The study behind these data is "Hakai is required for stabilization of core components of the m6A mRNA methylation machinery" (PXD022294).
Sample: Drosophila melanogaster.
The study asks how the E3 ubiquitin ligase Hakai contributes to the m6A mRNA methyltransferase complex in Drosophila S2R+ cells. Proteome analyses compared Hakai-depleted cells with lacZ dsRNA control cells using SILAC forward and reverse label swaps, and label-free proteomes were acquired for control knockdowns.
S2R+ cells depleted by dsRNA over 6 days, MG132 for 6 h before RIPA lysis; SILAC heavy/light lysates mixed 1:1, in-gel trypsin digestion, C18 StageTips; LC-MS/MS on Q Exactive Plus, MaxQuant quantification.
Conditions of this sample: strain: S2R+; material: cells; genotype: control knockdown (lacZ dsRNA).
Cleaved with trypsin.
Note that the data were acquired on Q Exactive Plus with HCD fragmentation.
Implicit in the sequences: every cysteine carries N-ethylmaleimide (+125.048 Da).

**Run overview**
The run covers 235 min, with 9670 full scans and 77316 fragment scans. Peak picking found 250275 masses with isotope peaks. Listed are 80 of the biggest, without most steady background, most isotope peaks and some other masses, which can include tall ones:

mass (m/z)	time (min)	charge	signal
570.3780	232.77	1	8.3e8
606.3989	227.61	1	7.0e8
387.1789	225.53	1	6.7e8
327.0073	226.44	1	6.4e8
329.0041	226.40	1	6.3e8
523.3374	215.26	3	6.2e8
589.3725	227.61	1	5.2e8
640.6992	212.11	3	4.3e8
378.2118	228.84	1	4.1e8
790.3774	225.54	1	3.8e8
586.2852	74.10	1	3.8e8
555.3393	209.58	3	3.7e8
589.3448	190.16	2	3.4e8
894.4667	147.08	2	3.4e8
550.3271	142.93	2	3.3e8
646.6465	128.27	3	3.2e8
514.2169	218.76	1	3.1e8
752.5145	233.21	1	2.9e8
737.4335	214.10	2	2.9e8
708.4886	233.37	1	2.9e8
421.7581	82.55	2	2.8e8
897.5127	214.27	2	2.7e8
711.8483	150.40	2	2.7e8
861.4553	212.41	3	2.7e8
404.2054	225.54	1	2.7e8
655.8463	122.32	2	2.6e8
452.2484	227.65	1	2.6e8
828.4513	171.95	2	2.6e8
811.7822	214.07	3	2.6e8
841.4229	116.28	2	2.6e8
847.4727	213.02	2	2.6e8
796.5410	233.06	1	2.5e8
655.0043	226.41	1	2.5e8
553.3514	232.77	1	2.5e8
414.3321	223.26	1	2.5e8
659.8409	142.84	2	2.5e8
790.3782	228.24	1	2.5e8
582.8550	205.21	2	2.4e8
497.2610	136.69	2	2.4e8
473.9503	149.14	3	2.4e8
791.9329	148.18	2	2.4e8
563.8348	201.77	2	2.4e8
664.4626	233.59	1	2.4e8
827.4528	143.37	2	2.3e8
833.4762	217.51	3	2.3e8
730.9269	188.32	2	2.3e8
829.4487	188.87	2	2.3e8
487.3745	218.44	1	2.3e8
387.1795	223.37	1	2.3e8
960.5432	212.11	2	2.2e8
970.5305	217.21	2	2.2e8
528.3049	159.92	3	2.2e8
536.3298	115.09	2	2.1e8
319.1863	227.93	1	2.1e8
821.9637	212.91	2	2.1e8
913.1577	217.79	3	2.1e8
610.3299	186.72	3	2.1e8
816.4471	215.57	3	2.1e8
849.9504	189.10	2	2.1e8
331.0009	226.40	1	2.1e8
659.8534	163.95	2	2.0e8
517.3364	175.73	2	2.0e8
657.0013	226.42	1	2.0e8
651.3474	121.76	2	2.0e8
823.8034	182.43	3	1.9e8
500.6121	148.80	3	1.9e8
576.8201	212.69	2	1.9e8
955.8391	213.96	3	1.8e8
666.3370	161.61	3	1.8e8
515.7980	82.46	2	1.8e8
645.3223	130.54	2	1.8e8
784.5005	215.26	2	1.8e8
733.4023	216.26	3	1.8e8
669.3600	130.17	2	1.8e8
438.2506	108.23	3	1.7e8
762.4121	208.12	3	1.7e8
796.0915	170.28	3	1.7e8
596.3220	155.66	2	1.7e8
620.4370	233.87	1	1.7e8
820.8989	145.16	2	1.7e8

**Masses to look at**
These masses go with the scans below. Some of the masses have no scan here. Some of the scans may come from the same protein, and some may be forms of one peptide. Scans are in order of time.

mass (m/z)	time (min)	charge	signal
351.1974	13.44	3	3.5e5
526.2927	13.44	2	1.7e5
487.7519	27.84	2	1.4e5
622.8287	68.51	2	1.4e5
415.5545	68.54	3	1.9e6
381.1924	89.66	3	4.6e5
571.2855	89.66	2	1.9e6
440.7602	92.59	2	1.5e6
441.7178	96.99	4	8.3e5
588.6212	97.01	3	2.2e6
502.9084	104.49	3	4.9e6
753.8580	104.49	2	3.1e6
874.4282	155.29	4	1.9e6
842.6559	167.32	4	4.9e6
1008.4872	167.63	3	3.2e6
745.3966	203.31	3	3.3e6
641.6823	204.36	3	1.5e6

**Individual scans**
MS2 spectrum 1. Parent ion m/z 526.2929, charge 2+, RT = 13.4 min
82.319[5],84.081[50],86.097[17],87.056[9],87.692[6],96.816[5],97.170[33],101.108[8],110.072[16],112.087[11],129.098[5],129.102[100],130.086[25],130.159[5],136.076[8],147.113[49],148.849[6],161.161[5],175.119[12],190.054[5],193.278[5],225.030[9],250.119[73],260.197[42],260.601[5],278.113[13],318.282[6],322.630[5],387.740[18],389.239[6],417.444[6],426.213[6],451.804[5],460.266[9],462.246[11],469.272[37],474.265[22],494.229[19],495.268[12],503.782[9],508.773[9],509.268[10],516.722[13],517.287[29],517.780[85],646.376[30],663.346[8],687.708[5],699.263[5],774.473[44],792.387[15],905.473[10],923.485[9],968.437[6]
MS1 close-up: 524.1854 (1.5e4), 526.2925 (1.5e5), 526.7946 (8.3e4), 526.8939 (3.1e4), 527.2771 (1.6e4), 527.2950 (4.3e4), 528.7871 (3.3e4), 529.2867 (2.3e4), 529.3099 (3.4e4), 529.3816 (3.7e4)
Best hit: NYKKEELK (confidence 99%)
Assigned peaks: y1 = 147.113, y2 = 260.197, y3 = 389.239, y5 = 646.376, y6 = 774.473, y6 2+ = 387.740, y7 2+ = 469.272, b2 = 278.113, b5 = 663.346, b6 = 792.387, b7 = 905.473, y1-H2O = 129.102, y1-NH3 = 130.086, y7-H2O 2+ = 460.266, a1 = 87.056, a2 = 250.119, precursor-H2O 2+ = 517.287, precursor-NH3 2+ = 517.780, K-NH3 immonium = 84.081, L/I immonium = 86.097, K immonium = 101.108, Y immonium = 136.076

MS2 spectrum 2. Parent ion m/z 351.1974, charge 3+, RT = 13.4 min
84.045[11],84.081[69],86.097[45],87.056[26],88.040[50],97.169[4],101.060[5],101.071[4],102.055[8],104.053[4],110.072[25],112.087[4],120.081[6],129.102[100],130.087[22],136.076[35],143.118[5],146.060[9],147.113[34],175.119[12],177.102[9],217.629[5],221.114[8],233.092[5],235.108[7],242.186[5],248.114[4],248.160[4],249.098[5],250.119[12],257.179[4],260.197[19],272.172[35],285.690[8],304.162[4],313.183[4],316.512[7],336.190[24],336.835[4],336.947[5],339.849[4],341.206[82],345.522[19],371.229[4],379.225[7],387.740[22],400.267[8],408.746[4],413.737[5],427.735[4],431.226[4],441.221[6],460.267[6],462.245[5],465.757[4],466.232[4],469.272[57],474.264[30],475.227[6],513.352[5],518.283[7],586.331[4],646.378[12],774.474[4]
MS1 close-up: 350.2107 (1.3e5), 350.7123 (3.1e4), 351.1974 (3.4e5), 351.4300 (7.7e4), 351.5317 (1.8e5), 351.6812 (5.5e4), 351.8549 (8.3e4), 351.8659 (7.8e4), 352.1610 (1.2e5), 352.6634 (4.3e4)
Same neutral mass as scan 1, in a different charge state and at about the same time. The peaks in common include scan 1's y1, y2, y5, y6, y6 2+ and y7 2+.
Best hit: NYKKEELK (confidence 99%)
Assigned peaks: y1 = 147.113, y2 = 260.197, y4 = 518.283, y5 = 646.378, y6 = 774.474, y6 2+ = 387.740, y7 2+ = 469.272, y7 3+ = 313.183, y1-H2O = 129.102, y1-NH3 = 130.087, y2-H2O = 242.186, y3-H2O = 371.229, y6-NH3 2+ = 379.225, y7-H2O 2+ = 460.267, a1 = 87.056, a2 = 250.119, precursor-NH3 3+ = 345.522, E-H2O immonium = 84.045, K-NH3 immonium = 84.081, L/I immonium = 86.097, E immonium = 102.055, Y immonium = 136.076

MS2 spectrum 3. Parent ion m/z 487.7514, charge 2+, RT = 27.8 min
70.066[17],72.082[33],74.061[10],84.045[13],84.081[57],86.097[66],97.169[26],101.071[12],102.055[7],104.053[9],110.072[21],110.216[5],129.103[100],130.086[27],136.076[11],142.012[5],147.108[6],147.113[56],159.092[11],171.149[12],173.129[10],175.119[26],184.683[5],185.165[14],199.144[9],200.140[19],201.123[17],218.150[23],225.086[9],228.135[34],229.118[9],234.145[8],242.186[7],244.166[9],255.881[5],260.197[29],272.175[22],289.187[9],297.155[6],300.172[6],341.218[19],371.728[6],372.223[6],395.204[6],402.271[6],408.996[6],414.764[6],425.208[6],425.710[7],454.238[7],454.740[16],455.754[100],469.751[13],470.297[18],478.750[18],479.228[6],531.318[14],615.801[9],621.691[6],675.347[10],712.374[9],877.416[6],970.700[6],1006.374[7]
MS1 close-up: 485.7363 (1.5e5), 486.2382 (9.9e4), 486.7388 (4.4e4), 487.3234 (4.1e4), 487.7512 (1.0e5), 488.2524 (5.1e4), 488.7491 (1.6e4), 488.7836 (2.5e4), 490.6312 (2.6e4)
Best hit: [Gln->pyro-Glu]-QGKM[Oxidation]ELAAK (confidence 90%)
Assigned peaks: y1 = 147.113, y2 = 218.150, y3 = 289.187, y4 = 402.271, y5 = 531.318, b3 = 297.155, y1-H2O = 129.103, y1-NH3 = 130.086, y2-H2O = 200.140, y2-NH3 = 201.123, a1 = 84.045, precursor-CH4SO 2+ = 455.754, precursor-H2O 2+ = 478.750, K-NH3 immonium = 84.081, L/I immonium = 86.097, Q immonium = 101.071, E immonium = 102.055, M immonium = 104.053

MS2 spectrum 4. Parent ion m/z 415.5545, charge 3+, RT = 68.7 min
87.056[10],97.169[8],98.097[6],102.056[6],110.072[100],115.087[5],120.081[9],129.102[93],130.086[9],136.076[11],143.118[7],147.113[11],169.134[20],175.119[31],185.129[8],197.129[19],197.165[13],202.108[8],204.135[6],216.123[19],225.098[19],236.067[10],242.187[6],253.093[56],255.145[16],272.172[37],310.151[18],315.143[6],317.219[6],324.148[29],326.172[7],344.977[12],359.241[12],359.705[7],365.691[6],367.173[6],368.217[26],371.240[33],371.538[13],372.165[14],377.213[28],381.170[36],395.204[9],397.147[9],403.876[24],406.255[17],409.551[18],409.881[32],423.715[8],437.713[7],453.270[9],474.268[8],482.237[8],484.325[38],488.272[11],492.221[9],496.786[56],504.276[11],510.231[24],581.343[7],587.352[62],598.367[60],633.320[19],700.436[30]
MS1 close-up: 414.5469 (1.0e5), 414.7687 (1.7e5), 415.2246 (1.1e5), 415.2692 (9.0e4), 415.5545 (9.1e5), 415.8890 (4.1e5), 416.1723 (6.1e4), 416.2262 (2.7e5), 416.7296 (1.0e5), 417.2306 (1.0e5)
Best hit: DHSGLHNLVPR (confidence 99%)
Assigned peaks: y1 = 175.119, y2 = 272.172, y3 = 371.240, y4 = 484.325, y5 = 598.367, y6 2+ = 368.217, y8 2+ = 453.270, y9 2+ = 496.786, y10 3+ = 377.213, b2 = 253.093, b4 = 397.147, b5 = 510.231, b6 2+ = 324.148, b7 2+ = 381.170, b8 2+ = 437.713, y2-NH3 = 255.145, y5-NH3 = 581.343, y6-NH3 2+ = 359.705, y9-NH3 2+ = 488.272, b5-H2O = 492.221, b6-H2O 2+ = 315.143, b7-H2O 2+ = 372.165, a2 = 225.098, a5 = 482.237, precursor-H2O 3+ = 409.551, precursor-NH3 3+ = 409.881, internal VP-CO = 169.134, internal VP = 197.129, internal HSGL = 395.204, N immonium = 87.056, H immonium = 110.072

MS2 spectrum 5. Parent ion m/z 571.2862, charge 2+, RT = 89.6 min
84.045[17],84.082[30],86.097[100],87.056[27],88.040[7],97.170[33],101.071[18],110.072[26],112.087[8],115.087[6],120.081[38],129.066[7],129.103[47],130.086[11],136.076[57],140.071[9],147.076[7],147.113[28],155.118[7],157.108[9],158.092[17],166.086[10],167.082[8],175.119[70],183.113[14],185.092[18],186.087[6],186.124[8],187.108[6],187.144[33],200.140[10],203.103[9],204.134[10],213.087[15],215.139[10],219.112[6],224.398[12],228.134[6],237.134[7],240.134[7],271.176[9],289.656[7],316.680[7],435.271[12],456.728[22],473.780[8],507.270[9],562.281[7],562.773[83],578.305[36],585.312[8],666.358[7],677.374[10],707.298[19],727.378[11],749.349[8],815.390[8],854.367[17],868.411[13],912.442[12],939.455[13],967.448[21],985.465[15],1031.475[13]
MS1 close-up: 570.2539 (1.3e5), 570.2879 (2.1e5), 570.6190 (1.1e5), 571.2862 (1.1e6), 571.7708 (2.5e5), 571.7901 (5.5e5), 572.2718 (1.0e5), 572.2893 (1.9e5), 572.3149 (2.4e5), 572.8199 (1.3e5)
Best hit: REEYEFLR (confidence 99%)
Assigned peaks: y1 = 175.119, y3 = 435.271, y5 = 727.378, y7 = 985.465, b5 = 707.298, b6 = 854.367, b7 = 967.448, y1-H2O = 157.108, y1-NH3 = 158.092, y2-NH3 = 271.176, a7 = 939.455, precursor-H2O 2+ = 562.281, precursor-NH3 2+ = 562.773, E-H2O immonium = 84.045, L/I immonium = 86.097, R-NH3 immonium = 112.087, F immonium = 120.081, Y immonium = 136.076

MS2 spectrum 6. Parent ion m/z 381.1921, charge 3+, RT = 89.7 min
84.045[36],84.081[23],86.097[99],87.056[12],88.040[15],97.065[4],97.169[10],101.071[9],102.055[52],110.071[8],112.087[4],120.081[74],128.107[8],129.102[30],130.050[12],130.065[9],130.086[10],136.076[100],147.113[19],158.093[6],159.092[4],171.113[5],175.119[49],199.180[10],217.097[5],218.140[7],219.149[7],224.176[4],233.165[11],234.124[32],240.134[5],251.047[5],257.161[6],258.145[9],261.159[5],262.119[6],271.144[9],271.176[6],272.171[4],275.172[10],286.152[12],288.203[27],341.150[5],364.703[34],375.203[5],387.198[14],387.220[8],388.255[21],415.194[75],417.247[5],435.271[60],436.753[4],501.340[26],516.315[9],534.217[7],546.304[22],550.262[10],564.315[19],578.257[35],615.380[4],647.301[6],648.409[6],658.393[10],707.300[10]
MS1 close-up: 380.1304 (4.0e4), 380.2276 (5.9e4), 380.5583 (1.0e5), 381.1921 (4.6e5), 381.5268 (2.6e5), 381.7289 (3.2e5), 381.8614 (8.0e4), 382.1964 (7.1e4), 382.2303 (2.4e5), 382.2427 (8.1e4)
Same neutral mass as scan 5, in a different charge state and at about the same time. Recurring here: that scan's b5, y1 and y3.
Best hit: REEYEFLR (confidence 99%)
Assigned peaks: y1 = 175.119, y2 = 288.203, y3 = 435.271, y3 2+ = 218.140, y4 = 564.315, b2 = 286.152, b3 = 415.194, b4 = 578.257, b5 = 707.300, y1-NH3 = 158.093, y2-NH3 = 271.176, y4-H2O = 546.304, a3 = 387.198, a4 = 550.262, internal FL-CO = 233.165, internal FL = 261.159, E-H2O immonium = 84.045, L/I immonium = 86.097, E immonium = 102.055, R-NH3 immonium = 112.087, F immonium = 120.081, Y immonium = 136.076

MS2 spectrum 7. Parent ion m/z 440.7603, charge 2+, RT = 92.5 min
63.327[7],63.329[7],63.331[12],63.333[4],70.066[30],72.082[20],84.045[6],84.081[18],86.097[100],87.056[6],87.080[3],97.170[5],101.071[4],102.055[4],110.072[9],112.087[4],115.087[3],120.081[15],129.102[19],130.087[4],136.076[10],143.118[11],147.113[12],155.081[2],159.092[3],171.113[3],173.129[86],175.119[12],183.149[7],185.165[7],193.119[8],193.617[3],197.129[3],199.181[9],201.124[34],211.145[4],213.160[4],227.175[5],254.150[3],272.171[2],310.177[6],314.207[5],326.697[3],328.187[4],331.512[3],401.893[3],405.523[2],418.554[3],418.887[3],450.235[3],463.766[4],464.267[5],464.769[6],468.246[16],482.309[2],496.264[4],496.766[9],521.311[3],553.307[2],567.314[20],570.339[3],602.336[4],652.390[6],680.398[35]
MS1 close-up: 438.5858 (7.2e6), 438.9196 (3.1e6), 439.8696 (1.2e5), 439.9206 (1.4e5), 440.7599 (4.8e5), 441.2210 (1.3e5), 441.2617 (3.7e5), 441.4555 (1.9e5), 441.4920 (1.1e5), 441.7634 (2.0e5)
Best hit: SLLVGTYK (confidence 98%)
Assigned peaks: y1 = 147.113, y2 = 310.177, y4 = 468.246, y5 = 567.314, y6 = 680.398, b2 = 201.124, b3 = 314.207, y1-H2O = 129.102, y1-NH3 = 130.087, y4-H2O = 450.235, a2 = 173.129, internal LV-CO = 185.165, internal LL-CO = 199.181, internal LV = 213.160, internal LL = 227.175, V immonium = 72.082, K-NH3 immonium = 84.081, L/I immonium = 86.097, Y immonium = 136.076

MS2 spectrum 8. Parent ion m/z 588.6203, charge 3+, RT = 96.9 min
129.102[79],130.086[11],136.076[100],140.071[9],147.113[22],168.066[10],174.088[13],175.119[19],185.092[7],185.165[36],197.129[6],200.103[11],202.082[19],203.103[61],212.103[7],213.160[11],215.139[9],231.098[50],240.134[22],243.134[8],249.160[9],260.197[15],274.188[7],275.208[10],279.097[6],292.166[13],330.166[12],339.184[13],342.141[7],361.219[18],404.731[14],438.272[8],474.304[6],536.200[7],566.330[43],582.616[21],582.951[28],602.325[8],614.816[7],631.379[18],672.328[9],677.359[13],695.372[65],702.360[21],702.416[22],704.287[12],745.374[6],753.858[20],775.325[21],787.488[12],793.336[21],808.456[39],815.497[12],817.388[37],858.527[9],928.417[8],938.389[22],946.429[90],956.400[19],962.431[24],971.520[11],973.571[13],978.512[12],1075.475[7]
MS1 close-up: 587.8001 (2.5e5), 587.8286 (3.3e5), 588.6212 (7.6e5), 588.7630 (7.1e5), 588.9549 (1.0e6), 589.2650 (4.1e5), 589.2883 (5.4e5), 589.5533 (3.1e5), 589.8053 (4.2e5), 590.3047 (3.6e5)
Best hit: EKYDADAYLEGAYKK (confidence 99%)
Assigned peaks: y1 = 147.113, y2 = 275.208, y3 = 438.272, y5 = 566.330, y6 = 695.372, y7 = 808.456, y7 2+ = 404.731, y8 = 971.520, y11 2+ = 614.816, y12 2+ = 672.328, y13 2+ = 753.858, b7 = 793.336, b8 = 956.400, y1-H2O = 129.102, y1-NH3 = 130.086, y6-H2O = 677.359, y6-H2O 2+ = 339.184, b2-H2O = 240.134, b6-H2O = 704.287, b7-H2O = 775.325, b8-H2O = 938.389, precursor-H2O 3+ = 582.616, precursor-NH3 3+ = 582.951, internal LE-CO = 215.139, internal LE = 243.134, internal YD = 279.097, internal KY = 292.166, Y immonium = 136.076
Likely co-fragmented peptide: NSGTLAGNISIK, charge 2, m/z 587.83; its peaks: b2 = 202.082, y2 = 260.197, y6 = 631.379, y7 = 702.416, y8 = 815.497, y10 = 973.571

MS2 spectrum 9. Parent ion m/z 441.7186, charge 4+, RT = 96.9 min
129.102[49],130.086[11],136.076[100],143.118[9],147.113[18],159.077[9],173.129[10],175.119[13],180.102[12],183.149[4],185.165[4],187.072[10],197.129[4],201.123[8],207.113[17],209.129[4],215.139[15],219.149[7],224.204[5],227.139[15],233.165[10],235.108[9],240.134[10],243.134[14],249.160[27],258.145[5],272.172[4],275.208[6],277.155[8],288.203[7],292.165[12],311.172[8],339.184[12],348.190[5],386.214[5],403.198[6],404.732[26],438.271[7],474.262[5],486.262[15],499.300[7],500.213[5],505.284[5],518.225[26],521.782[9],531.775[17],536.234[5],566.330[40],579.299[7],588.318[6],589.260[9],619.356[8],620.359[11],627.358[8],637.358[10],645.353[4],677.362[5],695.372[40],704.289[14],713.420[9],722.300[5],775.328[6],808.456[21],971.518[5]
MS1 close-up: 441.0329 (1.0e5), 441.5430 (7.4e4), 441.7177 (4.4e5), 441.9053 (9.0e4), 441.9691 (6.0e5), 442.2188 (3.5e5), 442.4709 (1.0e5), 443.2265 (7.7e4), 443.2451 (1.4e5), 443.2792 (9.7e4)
The same neutral mass as scan 8, at another charge and at about the same time. The peaks in common include that scan's y1, y2, y3, y5, y6, y7, y7 2+ and y8.
Best hit: EKYDADAYLEGAYKK (confidence 99%)
Assigned peaks: y1 = 147.113, y2 = 275.208, y3 = 438.271, y5 = 566.330, y6 = 695.372, y6 2+ = 348.190, y7 = 808.456, y7 2+ = 404.732, y8 = 971.518, y8 2+ = 486.262, y9 2+ = 521.782, y10 2+ = 579.299, b2 = 258.145, b4 = 536.234, b6 = 722.300, y1-H2O = 129.102, y1-NH3 = 130.086, y6-H2O = 677.362, y6-H2O 2+ = 339.184, b2-H2O = 240.134, b3-H2O = 403.198, b4-H2O = 518.225, b5-H2O = 589.260, b6-H2O = 704.289, b7-H2O = 775.328, internal DA-CO = 159.077, internal DA = 187.072, internal AY-CO = 207.113, internal LE-CO = 215.139, internal AY = 235.108, internal LE = 243.134, internal YL-CO = 249.160, internal YL = 277.155, internal KY = 292.165, Y immonium = 136.076

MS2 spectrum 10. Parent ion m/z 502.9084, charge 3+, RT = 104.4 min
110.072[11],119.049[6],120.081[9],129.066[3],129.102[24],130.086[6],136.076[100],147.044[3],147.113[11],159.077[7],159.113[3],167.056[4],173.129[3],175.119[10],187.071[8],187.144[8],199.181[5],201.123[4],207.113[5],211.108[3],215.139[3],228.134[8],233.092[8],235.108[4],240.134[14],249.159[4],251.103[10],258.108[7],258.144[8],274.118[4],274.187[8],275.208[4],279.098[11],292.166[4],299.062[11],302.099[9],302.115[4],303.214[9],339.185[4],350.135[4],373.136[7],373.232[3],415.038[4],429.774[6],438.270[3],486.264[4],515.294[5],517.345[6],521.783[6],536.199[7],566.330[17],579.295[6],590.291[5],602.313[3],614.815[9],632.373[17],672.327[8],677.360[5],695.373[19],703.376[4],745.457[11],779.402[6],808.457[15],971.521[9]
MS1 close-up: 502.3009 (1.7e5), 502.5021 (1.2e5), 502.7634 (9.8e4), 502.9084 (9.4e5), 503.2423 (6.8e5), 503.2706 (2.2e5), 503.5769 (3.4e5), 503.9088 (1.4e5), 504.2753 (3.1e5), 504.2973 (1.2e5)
Relative to scan 8, the neutral mass is about 257.14 Da lighter. Shared peaks include scan 8's y2, y3, y5, y6, y7, y8, y11 2+ and y12 2+. Shifted by that mass: that scan's b7 to 536.199 (b5 here).
Best hit: YDADAYLEGAYKK (confidence 99%)
Assigned peaks: y1 = 147.113, y2 = 275.208, y3 = 438.270, y5 = 566.330, y6 = 695.373, y7 = 808.457, y8 = 971.521, y8 2+ = 486.264, y9 2+ = 521.783, y10 2+ = 579.295, y11 2+ = 614.815, y12 2+ = 672.327, b2 = 279.098, b3 = 350.135, b5 = 536.199, y1-H2O = 129.102, y1-NH3 = 130.086, y6-H2O = 677.360, y6-H2O 2+ = 339.185, a2 = 251.103, internal GA = 129.066, internal DA-CO = 159.077, internal DA = 187.071, internal AY-CO = 207.113, internal AY = 235.108, internal ADA = 258.108, internal YK = 292.166, internal DAD = 302.099, internal DADA = 373.136, Y immonium = 136.076

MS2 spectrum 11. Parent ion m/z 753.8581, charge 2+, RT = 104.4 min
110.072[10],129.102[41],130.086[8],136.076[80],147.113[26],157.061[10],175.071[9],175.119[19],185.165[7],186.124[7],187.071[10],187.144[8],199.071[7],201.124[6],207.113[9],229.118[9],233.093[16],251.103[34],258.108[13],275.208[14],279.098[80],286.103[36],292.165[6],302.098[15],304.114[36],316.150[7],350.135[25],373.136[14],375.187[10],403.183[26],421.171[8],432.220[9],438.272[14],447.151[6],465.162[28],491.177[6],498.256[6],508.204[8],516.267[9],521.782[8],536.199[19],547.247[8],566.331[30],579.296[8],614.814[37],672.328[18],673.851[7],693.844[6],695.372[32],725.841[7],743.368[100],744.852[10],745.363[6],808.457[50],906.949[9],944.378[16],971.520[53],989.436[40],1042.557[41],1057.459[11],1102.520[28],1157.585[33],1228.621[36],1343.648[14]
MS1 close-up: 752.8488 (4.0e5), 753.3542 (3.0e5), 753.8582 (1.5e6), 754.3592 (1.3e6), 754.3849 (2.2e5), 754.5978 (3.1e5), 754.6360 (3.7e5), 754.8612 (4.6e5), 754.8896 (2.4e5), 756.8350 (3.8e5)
Same neutral mass as scan 10, at another charge and at about the same time. Recurring here: scan 10's y5, y6, y7, y8, y9 2+, y10 2+, y11 2+ and y12 2+.
Best hit: YDADAYLEGAYKK (confidence 99%)
Assigned peaks: y1 = 147.113, y2 = 275.208, y3 = 438.272, y5 = 566.331, y6 = 695.372, y7 = 808.457, y8 = 971.520, y9 = 1042.557, y9 2+ = 521.782, y10 = 1157.585, y10 2+ = 579.296, y11 = 1228.621, y11 2+ = 614.814, y12 = 1343.648, y12 2+ = 672.328, b2 = 279.098, b3 = 350.135, b4 = 465.162, b5 = 536.199, y1-H2O = 129.102, y1-NH3 = 130.086, b4-H2O = 447.151, a2 = 251.103, a5 = 508.204, precursor-H2O 2+ = 744.852, internal DA = 187.071, internal ADA = 258.108, internal YK = 292.165, internal DAD = 302.098, internal DADA = 373.136, internal ADAY = 421.171, Y immonium = 136.076

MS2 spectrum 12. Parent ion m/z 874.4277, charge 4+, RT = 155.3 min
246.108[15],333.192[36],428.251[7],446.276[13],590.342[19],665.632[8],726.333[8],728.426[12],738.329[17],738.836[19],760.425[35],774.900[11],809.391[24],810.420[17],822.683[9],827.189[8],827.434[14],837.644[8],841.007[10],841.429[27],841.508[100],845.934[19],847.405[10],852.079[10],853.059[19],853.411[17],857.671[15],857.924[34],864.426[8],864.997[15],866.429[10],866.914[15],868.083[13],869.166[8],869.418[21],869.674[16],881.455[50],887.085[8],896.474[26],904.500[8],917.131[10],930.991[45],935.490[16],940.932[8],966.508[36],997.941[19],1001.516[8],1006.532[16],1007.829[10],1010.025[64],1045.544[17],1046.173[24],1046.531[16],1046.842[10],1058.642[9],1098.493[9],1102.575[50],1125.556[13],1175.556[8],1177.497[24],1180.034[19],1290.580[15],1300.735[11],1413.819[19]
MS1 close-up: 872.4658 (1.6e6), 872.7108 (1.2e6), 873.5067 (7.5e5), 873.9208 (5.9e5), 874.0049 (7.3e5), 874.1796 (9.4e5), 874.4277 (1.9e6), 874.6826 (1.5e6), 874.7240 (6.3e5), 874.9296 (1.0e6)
Best hit: SSALDGSDKDSGGINASAVAAAVTSIHDPNHWSKK with an M+1 precursor (confidence 90%)
Assigned peaks: y7 = 896.474, y13 2+ = 774.900, y14 2+ = 810.420, y15 2+ = 845.934, y16 2+ = 881.455, y17 2+ = 930.991, y18 2+ = 966.508, y19 2+ = 1010.025, y20 2+ = 1045.544, y21 2+ = 1102.575, b3 = 246.108, b13 = 1177.497, b14 = 1290.580, b16 2+ = 738.329, y19-NH3 2+ = 1001.516, precursor-H2O 4+ = 869.674, b16 2+ iso1 = 738.836

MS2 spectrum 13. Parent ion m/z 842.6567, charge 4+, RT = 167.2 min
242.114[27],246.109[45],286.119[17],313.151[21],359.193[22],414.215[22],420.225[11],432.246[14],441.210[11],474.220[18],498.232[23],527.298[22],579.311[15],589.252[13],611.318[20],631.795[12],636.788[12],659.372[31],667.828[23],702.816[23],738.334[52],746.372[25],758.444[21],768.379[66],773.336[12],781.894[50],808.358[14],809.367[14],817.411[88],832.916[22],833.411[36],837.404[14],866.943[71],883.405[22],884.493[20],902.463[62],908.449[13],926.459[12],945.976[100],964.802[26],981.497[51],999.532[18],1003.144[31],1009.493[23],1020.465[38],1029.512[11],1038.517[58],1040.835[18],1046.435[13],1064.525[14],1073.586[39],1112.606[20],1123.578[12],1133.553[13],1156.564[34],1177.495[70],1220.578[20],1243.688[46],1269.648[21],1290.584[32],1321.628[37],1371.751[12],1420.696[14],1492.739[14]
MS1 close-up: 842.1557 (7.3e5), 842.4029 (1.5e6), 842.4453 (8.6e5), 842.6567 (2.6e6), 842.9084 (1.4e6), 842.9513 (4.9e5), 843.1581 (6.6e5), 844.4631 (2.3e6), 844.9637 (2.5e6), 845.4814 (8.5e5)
Best hit: SSALDGSDKDSGGINASAVAAAVTSIHDPNHWSK with an M+2 precursor (confidence 99%)
Assigned peaks: y3 = 420.225, y6 = 768.379, y7 = 883.405, y8 = 1020.465, y9 = 1133.553, y10 = 1220.578, y11 = 1321.628, y11 3+ = 441.210, y12 = 1420.696, y13 2+ = 746.372, y14 2+ = 781.894, y15 2+ = 817.411, y16 2+ = 866.943, y17 2+ = 902.463, y18 2+ = 945.976, y19 2+ = 981.497, y20 2+ = 1038.517, y22 2+ = 1123.578, y29 3+ = 964.802, y30 3+ = 1003.144, y31 3+ = 1040.835, y32 3+ = 1064.525, b3 = 246.109, b4 = 359.193, b5 = 474.220, b13 = 1177.495, b13 2+ = 589.252, b14 = 1290.584, b15 2+ = 702.816, b16 2+ = 738.334, y20-H2O 2+ = 1029.512, b11-NH3 = 1046.435, b14-H2O 2+ = 636.788, b17-NH3 2+ = 773.336, b18-H2O 2+ = 808.358

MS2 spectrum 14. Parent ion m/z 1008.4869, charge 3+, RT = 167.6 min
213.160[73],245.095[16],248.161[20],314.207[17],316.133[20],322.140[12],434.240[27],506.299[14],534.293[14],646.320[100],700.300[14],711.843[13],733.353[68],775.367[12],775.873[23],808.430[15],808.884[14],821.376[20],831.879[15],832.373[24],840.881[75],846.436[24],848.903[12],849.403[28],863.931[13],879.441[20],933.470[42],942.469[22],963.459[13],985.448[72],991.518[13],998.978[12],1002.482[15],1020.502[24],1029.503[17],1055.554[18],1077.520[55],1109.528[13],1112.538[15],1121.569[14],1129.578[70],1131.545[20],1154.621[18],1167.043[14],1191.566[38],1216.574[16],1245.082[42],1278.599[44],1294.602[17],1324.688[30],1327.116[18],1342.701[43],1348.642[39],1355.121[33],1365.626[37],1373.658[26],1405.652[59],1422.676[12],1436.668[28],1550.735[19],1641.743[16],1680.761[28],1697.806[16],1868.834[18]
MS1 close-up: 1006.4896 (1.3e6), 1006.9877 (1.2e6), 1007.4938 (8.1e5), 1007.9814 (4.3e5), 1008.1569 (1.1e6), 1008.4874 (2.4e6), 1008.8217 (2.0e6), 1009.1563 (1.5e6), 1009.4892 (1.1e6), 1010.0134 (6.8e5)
Best hit: VLTGYGVDLHVSTPM[Oxidation]ASSNGSSLSPDWTK with an M+1 precursor (confidence 95%)
Assigned peaks: y2 = 248.161, y3 = 434.240, y5 = 646.320, y6 = 733.353, y7 = 846.436, y8 = 933.470, y9 = 1020.502, y10 = 1077.520, y11 = 1191.566, y12 = 1278.599, y13 = 1365.626, y14 = 1436.668, y16 = 1680.761, y16 2+ = 840.881, y18 = 1868.834, y21 2+ = 1109.528, y22 2+ = 1167.043, y23 2+ = 1216.574, y24 2+ = 1245.082, y26 2+ = 1355.121, y27 2+ = 1405.652, b2 = 213.160, b3 = 314.207, b5 = 534.293, b10 = 1055.554, b11 = 1154.621, b13 = 1342.701, y16-CH4SO 2+ = 808.884, y16-H2O 2+ = 831.879, y16-NH3 2+ = 832.373, y27-CH4SO 2+ = 1373.658, b13-H2O = 1324.688, b17-H2O 2+ = 863.931, a5 = 506.299, precursor-NH3 3+ = 1002.482, internal PM[Oxidation] = 245.095, internal PM[Oxidation]A = 316.133, internal TGY = 322.140

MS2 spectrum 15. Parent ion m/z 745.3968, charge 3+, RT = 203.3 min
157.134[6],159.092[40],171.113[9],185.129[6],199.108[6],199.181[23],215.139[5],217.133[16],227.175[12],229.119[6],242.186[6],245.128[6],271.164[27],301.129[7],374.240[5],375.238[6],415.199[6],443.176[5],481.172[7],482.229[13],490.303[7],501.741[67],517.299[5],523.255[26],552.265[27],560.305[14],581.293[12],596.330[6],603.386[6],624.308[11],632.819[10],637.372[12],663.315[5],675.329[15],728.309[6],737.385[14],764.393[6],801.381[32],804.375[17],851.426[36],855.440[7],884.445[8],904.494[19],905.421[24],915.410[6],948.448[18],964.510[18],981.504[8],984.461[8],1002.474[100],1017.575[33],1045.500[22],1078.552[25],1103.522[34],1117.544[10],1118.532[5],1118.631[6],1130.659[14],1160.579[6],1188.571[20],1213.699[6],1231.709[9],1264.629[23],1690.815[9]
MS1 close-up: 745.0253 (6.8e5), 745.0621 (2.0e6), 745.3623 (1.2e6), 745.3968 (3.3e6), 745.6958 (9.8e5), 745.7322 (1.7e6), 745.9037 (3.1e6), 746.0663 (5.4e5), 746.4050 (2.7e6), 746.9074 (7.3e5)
Best hit: IKTFIWDLITPTEDGEVQK with an M+1 precursor (confidence 99%)
Assigned peaks: y3 = 374.240, y5 = 560.305, y6 = 675.329, y7 = 804.375, y8 = 905.421, y9 = 1002.474, y9 2+ = 501.741, y10 = 1103.522, y10 2+ = 552.265, b2 = 242.186, b4 = 490.303, b5 = 603.386, b7 = 904.494, b8 = 1017.575, b9 = 1130.659, b10 = 1231.709, y9-H2O = 984.461, b10-H2O = 1213.699, internal TP-CO = 171.113, internal TP = 199.108, internal LI-CO = 199.181, internal IT = 215.139, internal LI = 227.175, internal DL = 229.119, internal IWD = 415.199, internal PTED = 443.176, W immonium = 159.092

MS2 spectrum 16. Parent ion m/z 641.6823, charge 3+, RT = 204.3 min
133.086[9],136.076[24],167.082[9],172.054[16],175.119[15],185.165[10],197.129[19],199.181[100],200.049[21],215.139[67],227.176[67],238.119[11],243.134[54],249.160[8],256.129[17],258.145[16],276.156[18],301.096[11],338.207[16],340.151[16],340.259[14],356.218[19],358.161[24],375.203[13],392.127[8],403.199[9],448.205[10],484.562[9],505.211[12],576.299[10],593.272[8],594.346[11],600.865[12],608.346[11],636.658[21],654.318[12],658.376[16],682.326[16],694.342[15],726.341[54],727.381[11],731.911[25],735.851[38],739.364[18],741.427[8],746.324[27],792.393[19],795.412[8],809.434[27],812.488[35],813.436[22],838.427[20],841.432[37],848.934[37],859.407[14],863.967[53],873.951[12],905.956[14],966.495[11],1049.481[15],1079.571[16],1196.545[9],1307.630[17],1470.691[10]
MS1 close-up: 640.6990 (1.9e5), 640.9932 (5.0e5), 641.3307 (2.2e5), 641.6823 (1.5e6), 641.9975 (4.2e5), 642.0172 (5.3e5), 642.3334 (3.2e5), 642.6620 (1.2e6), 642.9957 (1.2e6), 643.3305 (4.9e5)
Best hit: IILLYCLQVYKGDEK (confidence 99%)
Assigned peaks: y2 = 276.156, y4 = 448.205, y5 = 576.299, y6 = 739.364, y7 = 838.427, y8 = 966.495, y9 = 1079.571, y10 = 1307.630, y10 2+ = 654.318, y11 = 1470.691, y11 2+ = 735.851, y12 2+ = 792.393, y13 2+ = 848.934, b2 = 227.176, b3 = 340.259, y2-H2O = 258.145, a2 = 199.181, internal LYC = 505.211, Y immonium = 136.076

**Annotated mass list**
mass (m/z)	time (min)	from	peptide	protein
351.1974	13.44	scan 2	NYKKEELK	kis
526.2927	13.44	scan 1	NYKKEELK	kis
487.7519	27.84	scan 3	[Gln->pyro-Glu]-QGKM[Oxidation]ELAAK	kis
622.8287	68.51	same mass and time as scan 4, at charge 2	DHSGLHNLVPR	kis
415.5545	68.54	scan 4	DHSGLHNLVPR	kis
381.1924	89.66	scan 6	REEYEFLR	kis
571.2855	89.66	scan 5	REEYEFLR	kis
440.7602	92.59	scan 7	SLLVGTYK	kis
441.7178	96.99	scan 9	EKYDADAYLEGAYKK	kis
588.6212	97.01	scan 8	EKYDADAYLEGAYKK	kis
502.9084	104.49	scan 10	YDADAYLEGAYKK	kis
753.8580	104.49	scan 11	YDADAYLEGAYKK	kis
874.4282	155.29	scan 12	SSALDGSDKDSGGINASAVAAAVTSIHDPNHWSKK with an M+1 precursor	kis
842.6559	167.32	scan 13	SSALDGSDKDSGGINASAVAAAVTSIHDPNHWSK with an M+2 precursor	kis
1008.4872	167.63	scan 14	VLTGYGVDLHVSTPM[Oxidation]ASSNGSSLSPDWTK with an M+1 precursor	kis
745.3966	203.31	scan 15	IKTFIWDLITPTEDGEVQK with an M+1 precursor	kis
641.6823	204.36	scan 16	IILLYCLQVYKGDEK	kis

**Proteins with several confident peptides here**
- Scans 1, 2, 3, 4, 5, 6, 7, 8, 9, 10, 11, 12, 13, 14, 15 and 16: 12 peptides of Kismet, isoform C (kis, B7Z002). These scans cover residues 2738-2771, 2775-2785, 2821-2870, 2934-2941, 3268-3275, 3417-3425 and 3442-3478 of its 5517 residues.